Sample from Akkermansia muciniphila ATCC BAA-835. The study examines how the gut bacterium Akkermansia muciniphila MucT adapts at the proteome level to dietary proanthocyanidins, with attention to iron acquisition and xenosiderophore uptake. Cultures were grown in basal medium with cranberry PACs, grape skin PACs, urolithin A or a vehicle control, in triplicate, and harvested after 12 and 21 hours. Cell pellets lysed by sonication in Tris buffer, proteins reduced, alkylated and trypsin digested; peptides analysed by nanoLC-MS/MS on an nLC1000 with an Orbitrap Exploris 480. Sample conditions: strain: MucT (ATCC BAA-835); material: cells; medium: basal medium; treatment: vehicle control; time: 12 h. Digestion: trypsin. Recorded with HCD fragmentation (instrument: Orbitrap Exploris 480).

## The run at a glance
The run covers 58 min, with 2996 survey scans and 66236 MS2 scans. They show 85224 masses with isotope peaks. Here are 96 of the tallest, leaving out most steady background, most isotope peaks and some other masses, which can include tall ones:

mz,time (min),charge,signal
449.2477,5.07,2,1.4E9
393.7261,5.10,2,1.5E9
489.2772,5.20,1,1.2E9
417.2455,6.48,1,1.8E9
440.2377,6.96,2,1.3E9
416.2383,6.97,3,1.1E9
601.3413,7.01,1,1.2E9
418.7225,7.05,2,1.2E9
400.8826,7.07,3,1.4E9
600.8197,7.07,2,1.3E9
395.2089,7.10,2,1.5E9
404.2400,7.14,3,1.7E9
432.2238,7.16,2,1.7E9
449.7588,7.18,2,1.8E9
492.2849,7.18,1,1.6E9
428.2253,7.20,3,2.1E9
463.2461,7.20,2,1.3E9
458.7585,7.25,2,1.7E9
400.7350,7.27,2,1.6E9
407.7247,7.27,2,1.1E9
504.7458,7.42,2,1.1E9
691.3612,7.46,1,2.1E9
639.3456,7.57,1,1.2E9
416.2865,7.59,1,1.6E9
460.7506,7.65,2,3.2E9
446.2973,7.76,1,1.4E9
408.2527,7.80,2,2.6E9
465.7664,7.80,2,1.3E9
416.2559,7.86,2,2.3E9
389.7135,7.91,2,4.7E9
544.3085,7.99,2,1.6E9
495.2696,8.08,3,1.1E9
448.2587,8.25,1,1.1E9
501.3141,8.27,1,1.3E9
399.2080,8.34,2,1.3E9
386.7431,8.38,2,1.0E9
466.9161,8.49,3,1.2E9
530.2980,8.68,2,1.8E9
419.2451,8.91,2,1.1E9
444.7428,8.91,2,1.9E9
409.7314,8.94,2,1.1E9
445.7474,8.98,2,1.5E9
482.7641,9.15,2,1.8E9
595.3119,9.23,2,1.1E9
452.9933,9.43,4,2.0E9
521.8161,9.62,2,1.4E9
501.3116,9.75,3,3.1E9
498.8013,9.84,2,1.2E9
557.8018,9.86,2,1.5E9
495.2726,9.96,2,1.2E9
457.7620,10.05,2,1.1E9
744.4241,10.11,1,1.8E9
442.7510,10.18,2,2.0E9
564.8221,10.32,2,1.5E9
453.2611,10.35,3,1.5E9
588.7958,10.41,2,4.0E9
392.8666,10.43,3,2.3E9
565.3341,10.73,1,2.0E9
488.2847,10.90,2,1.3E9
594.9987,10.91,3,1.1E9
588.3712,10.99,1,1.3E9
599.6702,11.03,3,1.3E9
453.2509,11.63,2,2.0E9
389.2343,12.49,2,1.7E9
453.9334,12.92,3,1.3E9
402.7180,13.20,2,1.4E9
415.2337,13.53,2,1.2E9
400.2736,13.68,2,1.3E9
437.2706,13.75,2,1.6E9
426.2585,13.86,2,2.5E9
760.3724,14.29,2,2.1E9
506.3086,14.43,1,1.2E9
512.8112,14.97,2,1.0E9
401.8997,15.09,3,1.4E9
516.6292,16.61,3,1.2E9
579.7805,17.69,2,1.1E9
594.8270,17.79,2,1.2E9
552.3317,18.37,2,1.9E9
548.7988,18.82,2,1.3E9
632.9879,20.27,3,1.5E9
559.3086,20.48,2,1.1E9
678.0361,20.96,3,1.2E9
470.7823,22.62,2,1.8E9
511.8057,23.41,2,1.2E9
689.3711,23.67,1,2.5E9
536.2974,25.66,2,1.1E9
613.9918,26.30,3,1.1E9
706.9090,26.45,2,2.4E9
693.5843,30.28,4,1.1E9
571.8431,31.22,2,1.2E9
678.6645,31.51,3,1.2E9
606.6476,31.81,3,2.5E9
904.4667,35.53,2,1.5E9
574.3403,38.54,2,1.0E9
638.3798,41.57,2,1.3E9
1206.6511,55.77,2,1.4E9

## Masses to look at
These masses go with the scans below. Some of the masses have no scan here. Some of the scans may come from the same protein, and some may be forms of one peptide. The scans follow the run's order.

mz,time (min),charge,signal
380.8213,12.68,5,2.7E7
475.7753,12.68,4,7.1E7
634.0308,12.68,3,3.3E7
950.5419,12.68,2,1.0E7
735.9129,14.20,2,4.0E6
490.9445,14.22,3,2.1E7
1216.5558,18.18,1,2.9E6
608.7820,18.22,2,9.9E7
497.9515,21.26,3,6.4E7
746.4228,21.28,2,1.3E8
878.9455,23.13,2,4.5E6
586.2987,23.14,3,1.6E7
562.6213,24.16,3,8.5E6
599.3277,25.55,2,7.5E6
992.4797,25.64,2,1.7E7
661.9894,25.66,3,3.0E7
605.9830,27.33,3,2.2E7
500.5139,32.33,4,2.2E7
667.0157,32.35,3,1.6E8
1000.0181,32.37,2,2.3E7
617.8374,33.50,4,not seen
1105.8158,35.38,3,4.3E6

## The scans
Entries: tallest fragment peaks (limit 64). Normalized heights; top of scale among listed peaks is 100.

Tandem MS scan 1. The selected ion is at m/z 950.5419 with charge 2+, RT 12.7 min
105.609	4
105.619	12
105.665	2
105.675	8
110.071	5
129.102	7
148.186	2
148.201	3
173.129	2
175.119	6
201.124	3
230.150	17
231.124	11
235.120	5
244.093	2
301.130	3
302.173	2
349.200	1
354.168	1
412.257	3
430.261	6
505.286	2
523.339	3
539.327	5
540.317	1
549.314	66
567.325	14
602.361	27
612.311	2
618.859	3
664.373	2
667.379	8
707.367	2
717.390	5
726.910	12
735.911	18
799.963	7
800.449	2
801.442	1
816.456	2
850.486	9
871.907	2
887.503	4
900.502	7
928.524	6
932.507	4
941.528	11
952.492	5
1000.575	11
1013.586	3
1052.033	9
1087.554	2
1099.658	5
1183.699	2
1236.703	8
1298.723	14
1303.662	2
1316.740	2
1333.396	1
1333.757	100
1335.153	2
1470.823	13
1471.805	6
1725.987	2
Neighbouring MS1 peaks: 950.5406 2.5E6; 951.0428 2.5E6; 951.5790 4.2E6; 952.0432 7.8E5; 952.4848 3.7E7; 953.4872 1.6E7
Sequence: TVTKHPHVLAVDLGKER
Estimated confidence: 0.99
Fragment matches: 110.071 imm H | 173.129 a2 | 175.119 y1 | 201.124 b2 | 230.150 int(TK) | 235.120 int(HP) | 302.173 b3 | 412.257 b4-H2O | 430.261 b4 | 539.327 a5 | 549.314 b5-H2O | 567.325 b5 | 602.361 y5 | 618.859 y11++ | 664.373 b6 | 667.379 y12++ | 717.390 y6 | 726.910 y13-H2O++ | 735.911 y13++ | 799.963 y14++ | 801.442 b7 | 816.456 y7 | 850.486 y15++ | 887.503 y8 | 900.502 b8 | 941.528 precursor-H2O++ | 1000.575 y9 | 1013.586 b9 | 1099.658 y10 | 1183.699 b11 | 1236.703 y11 | 1298.723 b12 | 1316.740 y12-NH3 | 1333.757 y12 | 1470.823 y13 | 1725.987 b16

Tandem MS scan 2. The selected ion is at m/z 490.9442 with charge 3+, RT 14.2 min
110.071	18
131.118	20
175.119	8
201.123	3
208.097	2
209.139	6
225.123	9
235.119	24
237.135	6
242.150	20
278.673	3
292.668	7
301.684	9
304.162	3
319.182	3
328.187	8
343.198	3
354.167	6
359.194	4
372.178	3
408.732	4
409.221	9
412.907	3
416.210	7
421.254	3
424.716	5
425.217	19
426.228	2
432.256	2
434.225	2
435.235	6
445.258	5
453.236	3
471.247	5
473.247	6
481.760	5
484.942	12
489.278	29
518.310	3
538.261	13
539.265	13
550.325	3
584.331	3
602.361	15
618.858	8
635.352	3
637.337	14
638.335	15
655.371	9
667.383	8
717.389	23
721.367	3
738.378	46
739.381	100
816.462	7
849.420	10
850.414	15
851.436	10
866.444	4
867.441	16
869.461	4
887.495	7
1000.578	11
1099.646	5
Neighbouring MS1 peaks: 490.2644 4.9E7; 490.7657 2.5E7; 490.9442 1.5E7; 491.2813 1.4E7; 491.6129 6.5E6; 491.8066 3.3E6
Compared with scan 1, the neutral mass is about 429.26 Da lighter. Shared peaks include scan 1's y5, y6, y7, y8, y9, y10, y11++ and y12++. Moved by the same mass: that scan's b6 to 235.119 (b2 here), b7 to 372.178 (b3 here), b8 to 471.247 (b4 here), b9 to 584.331 (b5 here), b12 to 869.461 (b8 here).
Sequence: HPHVLAVDLGKER
Estimated confidence: 0.99
Fragment matches: 110.071 imm H | 175.119 y1 | 209.139 int(HV-CO) | 235.119 b2 | 237.135 int(HV) | 292.668 b5++ | 301.684 y5++ | 304.162 y2 | 319.182 b6-H2O++ | 328.187 b6++ | 354.167 b3-H2O | 359.194 y6++ | 372.178 b3 | 408.732 y7++ | 412.907 y11+++ | 421.254 int(HVLA) | 426.228 b8-H2O++ | 432.256 y3 | 435.235 b8++ | 445.258 y12+++ | 453.236 b4-H2O | 471.247 b4 | 484.942 precursor-H2O+++ | 489.278 y4 | 518.310 int(PHVLA) | 550.325 y10++ | 584.331 b5 | 602.361 y5 | 618.858 y11++ | 655.371 b6 | 667.383 y12++ | 717.389 y6 | 816.462 y7 | 869.461 b8 | 887.495 y8 | 1000.578 y9 | 1099.646 y10
Another precursor seems to contribute: IQTVEYAR (2+), giving 242.150 b2 | 343.198 b3 | 409.221 y3 | 538.261 y4 | 738.378 y6

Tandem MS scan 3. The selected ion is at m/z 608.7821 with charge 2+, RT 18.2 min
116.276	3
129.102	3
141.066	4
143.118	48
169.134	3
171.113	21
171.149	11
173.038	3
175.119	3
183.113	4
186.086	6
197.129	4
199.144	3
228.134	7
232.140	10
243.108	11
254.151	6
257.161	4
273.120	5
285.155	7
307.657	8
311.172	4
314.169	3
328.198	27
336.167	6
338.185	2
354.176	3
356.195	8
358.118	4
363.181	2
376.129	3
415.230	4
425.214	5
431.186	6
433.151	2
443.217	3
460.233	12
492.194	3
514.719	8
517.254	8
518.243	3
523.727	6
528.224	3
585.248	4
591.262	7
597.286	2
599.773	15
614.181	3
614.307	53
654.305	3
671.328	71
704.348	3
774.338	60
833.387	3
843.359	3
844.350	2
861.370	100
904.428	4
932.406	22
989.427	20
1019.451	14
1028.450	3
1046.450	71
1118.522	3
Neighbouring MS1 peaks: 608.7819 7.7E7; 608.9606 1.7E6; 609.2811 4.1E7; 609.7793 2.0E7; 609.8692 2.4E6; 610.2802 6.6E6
Sequence: GLGGASCGPGPMGR
Estimated confidence: 0.99
Fragment matches: 143.118 a2 | 171.113 b2 | 175.119 y1 | 186.086 int(GGA) | 228.134 b3 | 232.140 y2 | 257.161 a4 | 273.120 int(GGAS) | 285.155 b4 | 328.198 a5 | 336.167 y7++ | 338.185 b5-H2O | 356.195 b5 | 363.181 y3 | 425.214 b6-H2O | 431.186 y9++ | 460.233 y4 | 514.719 y12-H2O++ | 517.254 y5 | 523.727 y12++ | 528.224 b7-H2O | 585.248 b8-H2O | 597.286 y6-NH3 | 599.773 precursor-H2O++ | 614.307 y6 | 654.305 y7-NH3 | 671.328 y7 | 774.338 y8 | 843.359 y9-H2O | 844.350 y9-NH3 | 861.370 y9 | 932.406 y10 | 989.427 y11 | 1046.450 y12
Another precursor seems to contribute: VVDAEIVDDDK (2+), giving 199.144 b2 | 314.169 b3 | 492.194 y4 | 591.262 y5 | 704.348 y6 | 833.387 y7 | 904.428 y8 | 1019.451 y9 | 1118.522 y10

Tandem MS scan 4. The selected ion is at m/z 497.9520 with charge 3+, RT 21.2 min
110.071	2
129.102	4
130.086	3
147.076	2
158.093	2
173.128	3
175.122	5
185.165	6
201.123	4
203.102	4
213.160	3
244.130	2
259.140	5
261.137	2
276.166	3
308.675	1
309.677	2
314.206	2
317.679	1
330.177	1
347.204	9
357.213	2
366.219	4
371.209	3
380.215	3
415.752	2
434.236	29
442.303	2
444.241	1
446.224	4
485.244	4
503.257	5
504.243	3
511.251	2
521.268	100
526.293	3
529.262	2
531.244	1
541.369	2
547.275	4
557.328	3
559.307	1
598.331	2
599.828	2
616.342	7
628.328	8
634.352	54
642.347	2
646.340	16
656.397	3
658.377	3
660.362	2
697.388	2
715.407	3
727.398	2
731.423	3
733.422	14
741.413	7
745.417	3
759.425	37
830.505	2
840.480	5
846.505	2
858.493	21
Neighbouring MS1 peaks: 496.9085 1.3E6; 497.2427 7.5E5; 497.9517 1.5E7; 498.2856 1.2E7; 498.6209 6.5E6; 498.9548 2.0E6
Sequence: TTDKTVLVLSSATR
Estimated confidence: 0.99
Fragment matches: 158.093 y1-NH3 | 173.128 int(TV-CO) | 185.165 int(VL-CO) | 201.123 int(TV) | 203.102 b2 | 213.160 int(VL) | 244.130 int(DK) | 259.140 y2-NH3 | 261.137 y5++ | 276.166 y2 | 308.675 y6-H2O++ | 314.206 int(TVL) | 317.679 y6++ | 330.177 y3-NH3 | 347.204 y3 | 371.209 b7-H2O++ | 380.215 b7++ | 434.236 y4 | 442.303 int(KTVL) | 446.224 b4 | 503.257 y5-H2O | 504.243 y5-NH3 | 521.268 y5 | 529.262 b5-H2O | 547.275 b5 | 616.342 y6-H2O | 628.328 b6-H2O | 634.352 y6 | 646.340 b6 | 715.407 y7-H2O | 733.422 y7 | 741.413 b7-H2O | 759.425 b7 | 840.480 b8-H2O | 846.505 y8 | 858.493 b8

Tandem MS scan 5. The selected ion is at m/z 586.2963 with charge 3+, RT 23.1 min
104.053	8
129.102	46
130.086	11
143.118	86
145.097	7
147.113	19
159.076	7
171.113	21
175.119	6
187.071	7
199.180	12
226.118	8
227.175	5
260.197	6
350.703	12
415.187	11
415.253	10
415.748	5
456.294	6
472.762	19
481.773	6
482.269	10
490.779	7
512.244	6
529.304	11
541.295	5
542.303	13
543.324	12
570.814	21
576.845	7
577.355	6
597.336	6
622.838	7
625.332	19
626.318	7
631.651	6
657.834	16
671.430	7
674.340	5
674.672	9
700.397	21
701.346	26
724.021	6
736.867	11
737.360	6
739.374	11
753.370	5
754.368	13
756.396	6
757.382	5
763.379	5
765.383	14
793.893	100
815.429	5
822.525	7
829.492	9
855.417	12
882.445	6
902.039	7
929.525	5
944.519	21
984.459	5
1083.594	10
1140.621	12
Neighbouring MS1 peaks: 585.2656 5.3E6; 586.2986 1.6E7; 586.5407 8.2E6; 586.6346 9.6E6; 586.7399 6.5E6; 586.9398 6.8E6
Against scan 3, the neutral mass is about 540.32 Da heavier. Recurring here: scan 3's b2. Shifted by that mass, divided by the ion's charge: scan 3's y9++ to 701.346 (y13++ here), y12++ to 793.893 (y16++ here).
Sequence: GLGGASC[Propionamide]GPGPMGRDIIK
Estimated confidence: 0.90
Fragment matches: 104.053 imm M | 129.102 y1-H2O | 130.086 y1-NH3 | 143.118 a2 | 147.113 y1 | 159.076 int(AS) | 171.113 b2 | 199.180 int(II-CO) | 227.175 int(II) | 260.197 y2 | 542.303 y10++ | 570.814 y11++ | 657.834 y12++ | 701.346 y13++ | 736.867 y14++ | 765.383 y15++ | 793.893 y16++ | 929.525 y8 | 1083.594 y10 | 1140.621 y11

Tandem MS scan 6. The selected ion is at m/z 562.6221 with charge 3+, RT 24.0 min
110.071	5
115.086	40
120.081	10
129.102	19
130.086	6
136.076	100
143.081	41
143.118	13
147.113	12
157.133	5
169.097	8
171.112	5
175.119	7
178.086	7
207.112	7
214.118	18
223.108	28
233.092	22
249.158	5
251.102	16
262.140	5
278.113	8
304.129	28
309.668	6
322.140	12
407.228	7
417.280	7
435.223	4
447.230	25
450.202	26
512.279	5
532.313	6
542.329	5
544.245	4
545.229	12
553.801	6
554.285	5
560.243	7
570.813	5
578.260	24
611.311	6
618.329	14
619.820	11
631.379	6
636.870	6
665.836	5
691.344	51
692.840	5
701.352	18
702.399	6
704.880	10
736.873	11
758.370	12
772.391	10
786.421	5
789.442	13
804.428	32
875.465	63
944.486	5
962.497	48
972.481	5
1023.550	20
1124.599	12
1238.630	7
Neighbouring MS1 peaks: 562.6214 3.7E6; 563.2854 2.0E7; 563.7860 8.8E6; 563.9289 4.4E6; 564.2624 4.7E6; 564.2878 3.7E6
Against scan 5, this peptide measures about 71.02 Da lighter. Shared peaks include scan 5's b2, y1 and y11++. Shifted by that mass, divided by the ion's charge: scan 5's y13++ to 665.836, y14++ to 701.352, y16++ to 758.370.
Sequence: GLGGASCGPGPMGRDIIK
Estimated confidence: 0.90
Fragment matches: 129.102 y1-H2O | 130.086 y1-NH3 | 143.118 a2 | 147.113 y1 | 171.112 b2 | 570.813 y11++ | 665.836 y13++ | 692.840 y14-NH3++ | 701.352 y14++ | 758.370 y16++
Another precursor seems to contribute: YSALIQGMDK (2+), giving 251.102 b2 | 262.140 y2 | 322.140 b3 | 435.223 b4 | 450.202 y4 | 578.260 y5 | 691.344 y6 | 804.428 y7 | 875.465 y8 | 962.497 y9

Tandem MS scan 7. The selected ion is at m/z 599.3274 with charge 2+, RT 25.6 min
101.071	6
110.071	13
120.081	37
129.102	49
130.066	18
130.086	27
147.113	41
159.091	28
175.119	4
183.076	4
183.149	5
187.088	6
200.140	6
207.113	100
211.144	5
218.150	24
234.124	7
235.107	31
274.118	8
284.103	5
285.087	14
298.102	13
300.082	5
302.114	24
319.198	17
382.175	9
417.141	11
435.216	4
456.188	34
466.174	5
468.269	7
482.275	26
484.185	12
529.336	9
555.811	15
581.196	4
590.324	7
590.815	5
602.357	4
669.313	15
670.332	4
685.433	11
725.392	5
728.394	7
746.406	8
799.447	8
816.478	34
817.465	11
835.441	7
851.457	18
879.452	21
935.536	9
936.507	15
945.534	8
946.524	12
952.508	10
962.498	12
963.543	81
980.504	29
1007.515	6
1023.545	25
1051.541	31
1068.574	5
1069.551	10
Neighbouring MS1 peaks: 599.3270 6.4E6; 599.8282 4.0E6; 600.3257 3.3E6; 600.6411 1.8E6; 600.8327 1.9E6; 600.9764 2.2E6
Sequence: SFFMRPITAK
Estimated confidence: 0.99
Fragment matches: 120.081 imm F | 129.102 y1-H2O | 130.086 y1-NH3 | 147.113 y1 | 183.149 int(PI-CO) | 200.140 y2-H2O | 207.113 a2 | 211.144 int(PI) | 218.150 y2 | 235.107 b2 | 319.198 y3 | 382.175 b3 | 435.216 int(FMR) | 482.275 y8++ | 529.336 y5 | 555.811 y9++ | 590.324 precursor-H2O++ | 590.815 precursor-NH3++ | 669.313 b5 | 685.433 y6 | 799.447 y7-NH3 | 816.478 y7 | 851.457 a7 | 879.452 b7 | 945.534 y8-H2O | 946.524 y8-NH3 | 952.508 a8 | 962.498 b8-H2O | 963.543 y8 | 980.504 b8 | 1023.545 a9 | 1051.541 b9

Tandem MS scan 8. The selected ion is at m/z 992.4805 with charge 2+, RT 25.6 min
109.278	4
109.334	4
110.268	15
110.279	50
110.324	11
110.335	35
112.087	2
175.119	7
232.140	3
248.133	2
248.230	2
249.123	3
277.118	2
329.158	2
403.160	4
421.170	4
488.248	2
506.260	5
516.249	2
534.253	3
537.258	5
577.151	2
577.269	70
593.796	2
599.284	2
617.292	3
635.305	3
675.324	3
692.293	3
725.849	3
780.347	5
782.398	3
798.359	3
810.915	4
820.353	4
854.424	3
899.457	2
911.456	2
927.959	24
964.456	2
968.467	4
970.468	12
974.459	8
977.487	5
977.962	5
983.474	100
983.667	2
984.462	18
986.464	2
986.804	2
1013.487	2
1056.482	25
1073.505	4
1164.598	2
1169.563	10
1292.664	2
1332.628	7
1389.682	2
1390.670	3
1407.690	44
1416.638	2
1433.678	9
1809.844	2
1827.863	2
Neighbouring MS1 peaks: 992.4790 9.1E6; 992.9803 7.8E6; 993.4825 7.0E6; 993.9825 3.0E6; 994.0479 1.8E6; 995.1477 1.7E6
Sequence: EFSGITYLPRQDGSSNGR
Estimated confidence: 0.99
Fragment matches: 112.087 imm R-NH3 | 175.119 y1 | 232.140 y2 | 249.123 a2 | 277.118 b2 | 329.158 y3-NH3 | 403.160 b4-H2O | 421.170 b4 | 506.260 a5 | 516.249 b5-H2O | 534.253 b5 | 537.258 y10++ | 577.269 y6 | 593.796 y11++ | 617.292 b6-H2O | 635.305 b6 | 675.324 y12++ | 692.293 y7 | 725.849 y13++ | 780.347 b7-H2O | 782.398 y14++ | 798.359 b7 | 810.915 y15++ | 820.353 y8 | 854.424 y16++ | 911.456 b8 | 927.959 y17++ | 983.474 precursor-H2O++ | 1056.482 y10-NH3 | 1073.505 y10 | 1164.598 b10 | 1169.563 y11-NH3 | 1292.664 b11 | 1332.628 y12-NH3 | 1389.682 b12-H2O | 1390.670 b12-NH3 | 1407.690 b12 | 1433.678 y13-NH3 | 1809.844 b17

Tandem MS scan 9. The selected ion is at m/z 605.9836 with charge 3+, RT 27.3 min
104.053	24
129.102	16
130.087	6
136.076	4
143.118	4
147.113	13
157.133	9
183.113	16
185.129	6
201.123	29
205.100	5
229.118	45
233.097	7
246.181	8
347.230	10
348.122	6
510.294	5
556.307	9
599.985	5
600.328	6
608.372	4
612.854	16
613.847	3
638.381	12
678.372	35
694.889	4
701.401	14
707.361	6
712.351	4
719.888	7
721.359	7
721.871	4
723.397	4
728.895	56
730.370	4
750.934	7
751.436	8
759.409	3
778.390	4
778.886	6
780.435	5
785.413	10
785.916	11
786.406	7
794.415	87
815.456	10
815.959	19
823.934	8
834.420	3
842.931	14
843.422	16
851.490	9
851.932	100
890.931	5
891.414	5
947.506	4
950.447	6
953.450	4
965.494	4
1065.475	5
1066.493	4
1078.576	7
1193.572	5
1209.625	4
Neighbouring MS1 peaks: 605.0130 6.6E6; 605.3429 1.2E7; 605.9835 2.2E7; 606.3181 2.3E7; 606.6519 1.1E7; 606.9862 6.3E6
Sequence: LDMTMLTRTDKYTVK
Estimated confidence: 0.99
Fragment matches: 104.053 imm M | 129.102 y1-H2O | 130.087 y1-NH3 | 136.076 imm Y | 147.113 y1 | 201.123 a2 | 205.100 int(MT-CO) | 229.118 b2 | 233.097 int(MT) | 246.181 y2 | 347.230 y3 | 348.122 int(DMT) | 510.294 y4 | 556.307 y9++ | 599.985 precursor-H2O+++ | 612.854 y10++ | 638.381 y5 | 678.372 y11++ | 719.888 y12-H2O++ | 728.895 y12++ | 785.413 y13-H2O++ | 785.916 y13-H2O++ iso1 | 794.415 y13++ | 842.931 y14-H2O++ | 843.422 y14-NH3++ | 851.932 y14++

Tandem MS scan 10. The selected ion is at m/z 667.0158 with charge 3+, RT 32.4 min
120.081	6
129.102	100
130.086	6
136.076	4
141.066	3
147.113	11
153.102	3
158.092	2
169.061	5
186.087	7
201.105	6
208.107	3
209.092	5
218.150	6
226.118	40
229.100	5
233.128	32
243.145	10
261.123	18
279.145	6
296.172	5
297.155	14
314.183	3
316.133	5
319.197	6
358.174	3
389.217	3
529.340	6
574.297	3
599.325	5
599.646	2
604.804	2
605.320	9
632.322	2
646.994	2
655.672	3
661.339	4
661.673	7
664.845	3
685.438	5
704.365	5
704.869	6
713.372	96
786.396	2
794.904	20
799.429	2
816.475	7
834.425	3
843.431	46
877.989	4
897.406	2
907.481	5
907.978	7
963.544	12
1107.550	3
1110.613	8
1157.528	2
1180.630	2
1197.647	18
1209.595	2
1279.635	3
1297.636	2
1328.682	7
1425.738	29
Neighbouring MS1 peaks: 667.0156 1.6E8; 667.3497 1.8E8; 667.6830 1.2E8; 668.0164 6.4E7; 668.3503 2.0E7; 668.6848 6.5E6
Compared with scan 7, this peptide measures about 801.39 Da heavier. Recurring here: scan 7's y1, y2, y3, y5, y6, y7 and y8.
Sequence: ANKPYPMSFFMRPITAK
Estimated confidence: 0.99
Fragment matches: 120.081 imm F | 129.102 y1-H2O | 130.086 y1-NH3 | 136.076 imm Y | 147.113 y1 | 158.092 a2 | 169.061 b2-NH3 | 186.087 b2 | 201.105 int(PM-CO) | 218.150 y2 | 229.100 int(PM) | 233.128 int(PY-CO) | 243.145 int(NK) | 261.123 int(PY) | 296.172 b3-H2O | 297.155 b3-NH3 | 314.183 b3 | 316.133 int(PMS) | 319.197 y3 | 358.174 int(PYP) | 389.217 int(KPY) | 529.340 y5 | 574.297 b5 | 599.325 y10++ | 605.320 y15+++ | 661.339 precursor-NH3+++ | 661.673 precursor-NH3+++ iso1 | 664.845 y11++ | 685.438 y6 | 704.365 y12-H2O++ | 704.869 y12-H2O++ iso1 | 713.372 y12++ | 786.396 y13-NH3++ | 794.904 y13++ | 816.475 y7 | 834.425 y14-H2O++ | 843.431 y14++ | 907.481 y15++ | 907.978 y15++ iso1 | 963.544 y8 | 1110.613 y9 | 1197.647 y10 | 1328.682 y11 | 1425.738 y12

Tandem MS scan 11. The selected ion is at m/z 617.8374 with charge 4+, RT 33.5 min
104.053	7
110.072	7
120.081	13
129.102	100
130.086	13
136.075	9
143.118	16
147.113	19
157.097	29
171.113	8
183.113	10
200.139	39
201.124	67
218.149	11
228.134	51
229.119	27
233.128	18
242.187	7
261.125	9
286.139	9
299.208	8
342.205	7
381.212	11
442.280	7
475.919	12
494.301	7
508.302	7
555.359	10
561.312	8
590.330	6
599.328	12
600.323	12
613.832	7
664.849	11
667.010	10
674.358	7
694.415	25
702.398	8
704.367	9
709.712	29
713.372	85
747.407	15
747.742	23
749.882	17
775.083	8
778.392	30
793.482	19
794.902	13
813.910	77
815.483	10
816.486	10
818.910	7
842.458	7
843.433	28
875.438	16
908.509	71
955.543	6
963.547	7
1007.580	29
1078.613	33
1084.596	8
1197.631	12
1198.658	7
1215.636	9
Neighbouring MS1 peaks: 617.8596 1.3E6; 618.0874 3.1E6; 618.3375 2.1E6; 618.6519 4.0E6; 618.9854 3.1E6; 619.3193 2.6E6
Relative to scan 10, the neutral mass is about 469.29 Da heavier. The peaks in common include scan 10's y7, y8, y10, y10++, y11++, y12++, y13++ and y14++.
Sequence: DIIKANKPYPMSFFMRPITAK
Estimated confidence: 0.99
Fragment matches: 104.053 imm M | 120.081 imm F | 129.102 y1-H2O | 130.086 y1-NH3 | 136.075 imm Y | 147.113 y1 | 200.139 y2-H2O | 201.124 a2 | 218.149 y2 | 229.119 b2 | 342.205 b3 | 442.280 int(KANK) | 475.919 y12+++ | 590.330 y10-H2O++ | 599.328 y10++ | 664.849 y11++ | 667.010 y17+++ | 704.367 y12-H2O++ | 709.712 y18+++ | 713.372 y12++ | 747.407 y19+++ | 747.742 y19+++ iso1 | 794.902 y13++ | 816.486 y7 | 843.433 y14++ | 963.547 y8 | 1197.631 y10

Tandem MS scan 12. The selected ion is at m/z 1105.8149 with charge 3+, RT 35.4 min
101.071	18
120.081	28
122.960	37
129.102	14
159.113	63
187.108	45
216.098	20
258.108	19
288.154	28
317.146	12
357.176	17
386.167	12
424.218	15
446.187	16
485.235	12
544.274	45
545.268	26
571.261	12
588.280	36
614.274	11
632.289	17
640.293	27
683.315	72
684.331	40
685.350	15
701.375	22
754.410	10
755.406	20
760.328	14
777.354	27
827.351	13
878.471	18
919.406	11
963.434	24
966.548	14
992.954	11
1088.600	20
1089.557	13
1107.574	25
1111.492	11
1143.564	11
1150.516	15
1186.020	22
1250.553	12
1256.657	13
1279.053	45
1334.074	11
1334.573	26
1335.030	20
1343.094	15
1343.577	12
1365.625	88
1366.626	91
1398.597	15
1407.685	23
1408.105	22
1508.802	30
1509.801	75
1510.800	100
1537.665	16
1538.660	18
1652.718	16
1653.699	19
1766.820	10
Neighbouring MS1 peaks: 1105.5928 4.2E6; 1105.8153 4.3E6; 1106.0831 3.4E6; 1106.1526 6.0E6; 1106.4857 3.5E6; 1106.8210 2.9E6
Sequence: SVTSQEQGEADAEFAIDGDPGTFWHSEYNK
Estimated confidence: 0.90
Fragment matches: 101.071 imm Q | 120.081 imm F | 129.102 y1-H2O | 159.113 a2 | 187.108 b2 | 258.108 int(GEA) | 288.154 b3 | 317.146 int(TSQ) | 357.176 b4-H2O | 386.167 int(QEQ) | 424.218 y3 | 446.187 int(TSQE) | 485.235 b5-H2O | 614.274 b6-H2O | 632.289 b6 | 640.293 y5 | 683.315 y11++ | 760.328 y6-NH3 | 777.354 y6 | 963.434 y7 | 1250.553 y10-H2O | 1334.074 y24-NH3++ | 1334.573 y24-NH3++ iso1 | 1365.625 y11 | 1366.626 y11 iso1 | 1398.597 y25-NH3++ | 1537.665 y13 | 1538.660 y13 iso1
Another precursor seems to contribute: ITNMQIPGVITEASPIPGADGK (2+), giving 544.274 y6 | 588.280 b5 | 754.410 y8 | 1508.802 y16

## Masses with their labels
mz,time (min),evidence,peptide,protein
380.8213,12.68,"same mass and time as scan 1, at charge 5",TVTKHPHVLAVDLGKER,beta-galactosidase (B2UQC2)
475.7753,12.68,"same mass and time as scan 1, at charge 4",TVTKHPHVLAVDLGKER,beta-galactosidase (B2UQC2)
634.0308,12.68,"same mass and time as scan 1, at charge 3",TVTKHPHVLAVDLGKER,beta-galactosidase (B2UQC2)
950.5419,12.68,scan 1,TVTKHPHVLAVDLGKER,beta-galactosidase (B2UQC2)
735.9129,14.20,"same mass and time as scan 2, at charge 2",HPHVLAVDLGKER,beta-galactosidase (B2UQC2)
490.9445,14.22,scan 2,HPHVLAVDLGKER,beta-galactosidase (B2UQC2)
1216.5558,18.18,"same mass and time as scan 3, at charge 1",GLGGASCGPGPMGR,beta-galactosidase (B2UQC2)
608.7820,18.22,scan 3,GLGGASCGPGPMGR,beta-galactosidase (B2UQC2)
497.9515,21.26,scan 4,TTDKTVLVLSSATR,beta-galactosidase (B2UQC2)
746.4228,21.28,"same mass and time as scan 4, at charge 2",TTDKTVLVLSSATR,beta-galactosidase (B2UQC2)
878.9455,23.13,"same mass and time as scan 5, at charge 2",GLGGASC[Propionamide]GPGPMGRDIIK,beta-galactosidase (B2UQC2)
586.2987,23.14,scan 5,GLGGASC[Propionamide]GPGPMGRDIIK,beta-galactosidase (B2UQC2)
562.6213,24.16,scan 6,GLGGASCGPGPMGRDIIK,beta-galactosidase (B2UQC2)
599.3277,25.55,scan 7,SFFMRPITAK,beta-galactosidase (B2UQC2)
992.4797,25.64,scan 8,EFSGITYLPRQDGSSNGR,beta-galactosidase (B2UQC2)
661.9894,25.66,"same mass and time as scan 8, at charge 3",EFSGITYLPRQDGSSNGR,beta-galactosidase (B2UQC2)
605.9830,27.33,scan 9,LDMTMLTRTDKYTVK,beta-galactosidase (B2UQC2)
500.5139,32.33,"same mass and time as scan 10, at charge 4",ANKPYPMSFFMRPITAK,beta-galactosidase (B2UQC2)
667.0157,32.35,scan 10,ANKPYPMSFFMRPITAK,beta-galactosidase (B2UQC2)
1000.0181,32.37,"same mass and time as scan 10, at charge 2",ANKPYPMSFFMRPITAK,beta-galactosidase (B2UQC2)
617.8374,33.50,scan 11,DIIKANKPYPMSFFMRPITAK,beta-galactosidase (B2UQC2)
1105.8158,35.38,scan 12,SVTSQEQGEADAEFAIDGDPGTFWHSEYNK,beta-galactosidase (B2UQC2)

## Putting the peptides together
- Scans 1, 2, 3, 4, 5, 6, 7, 8, 9, 10, 11 and 12: 11 peptides of beta-galactosidase (Amuc_0824, B2UQC2). These scans cover residues 1055-1103 and 1116-1195 of its 1264 residues.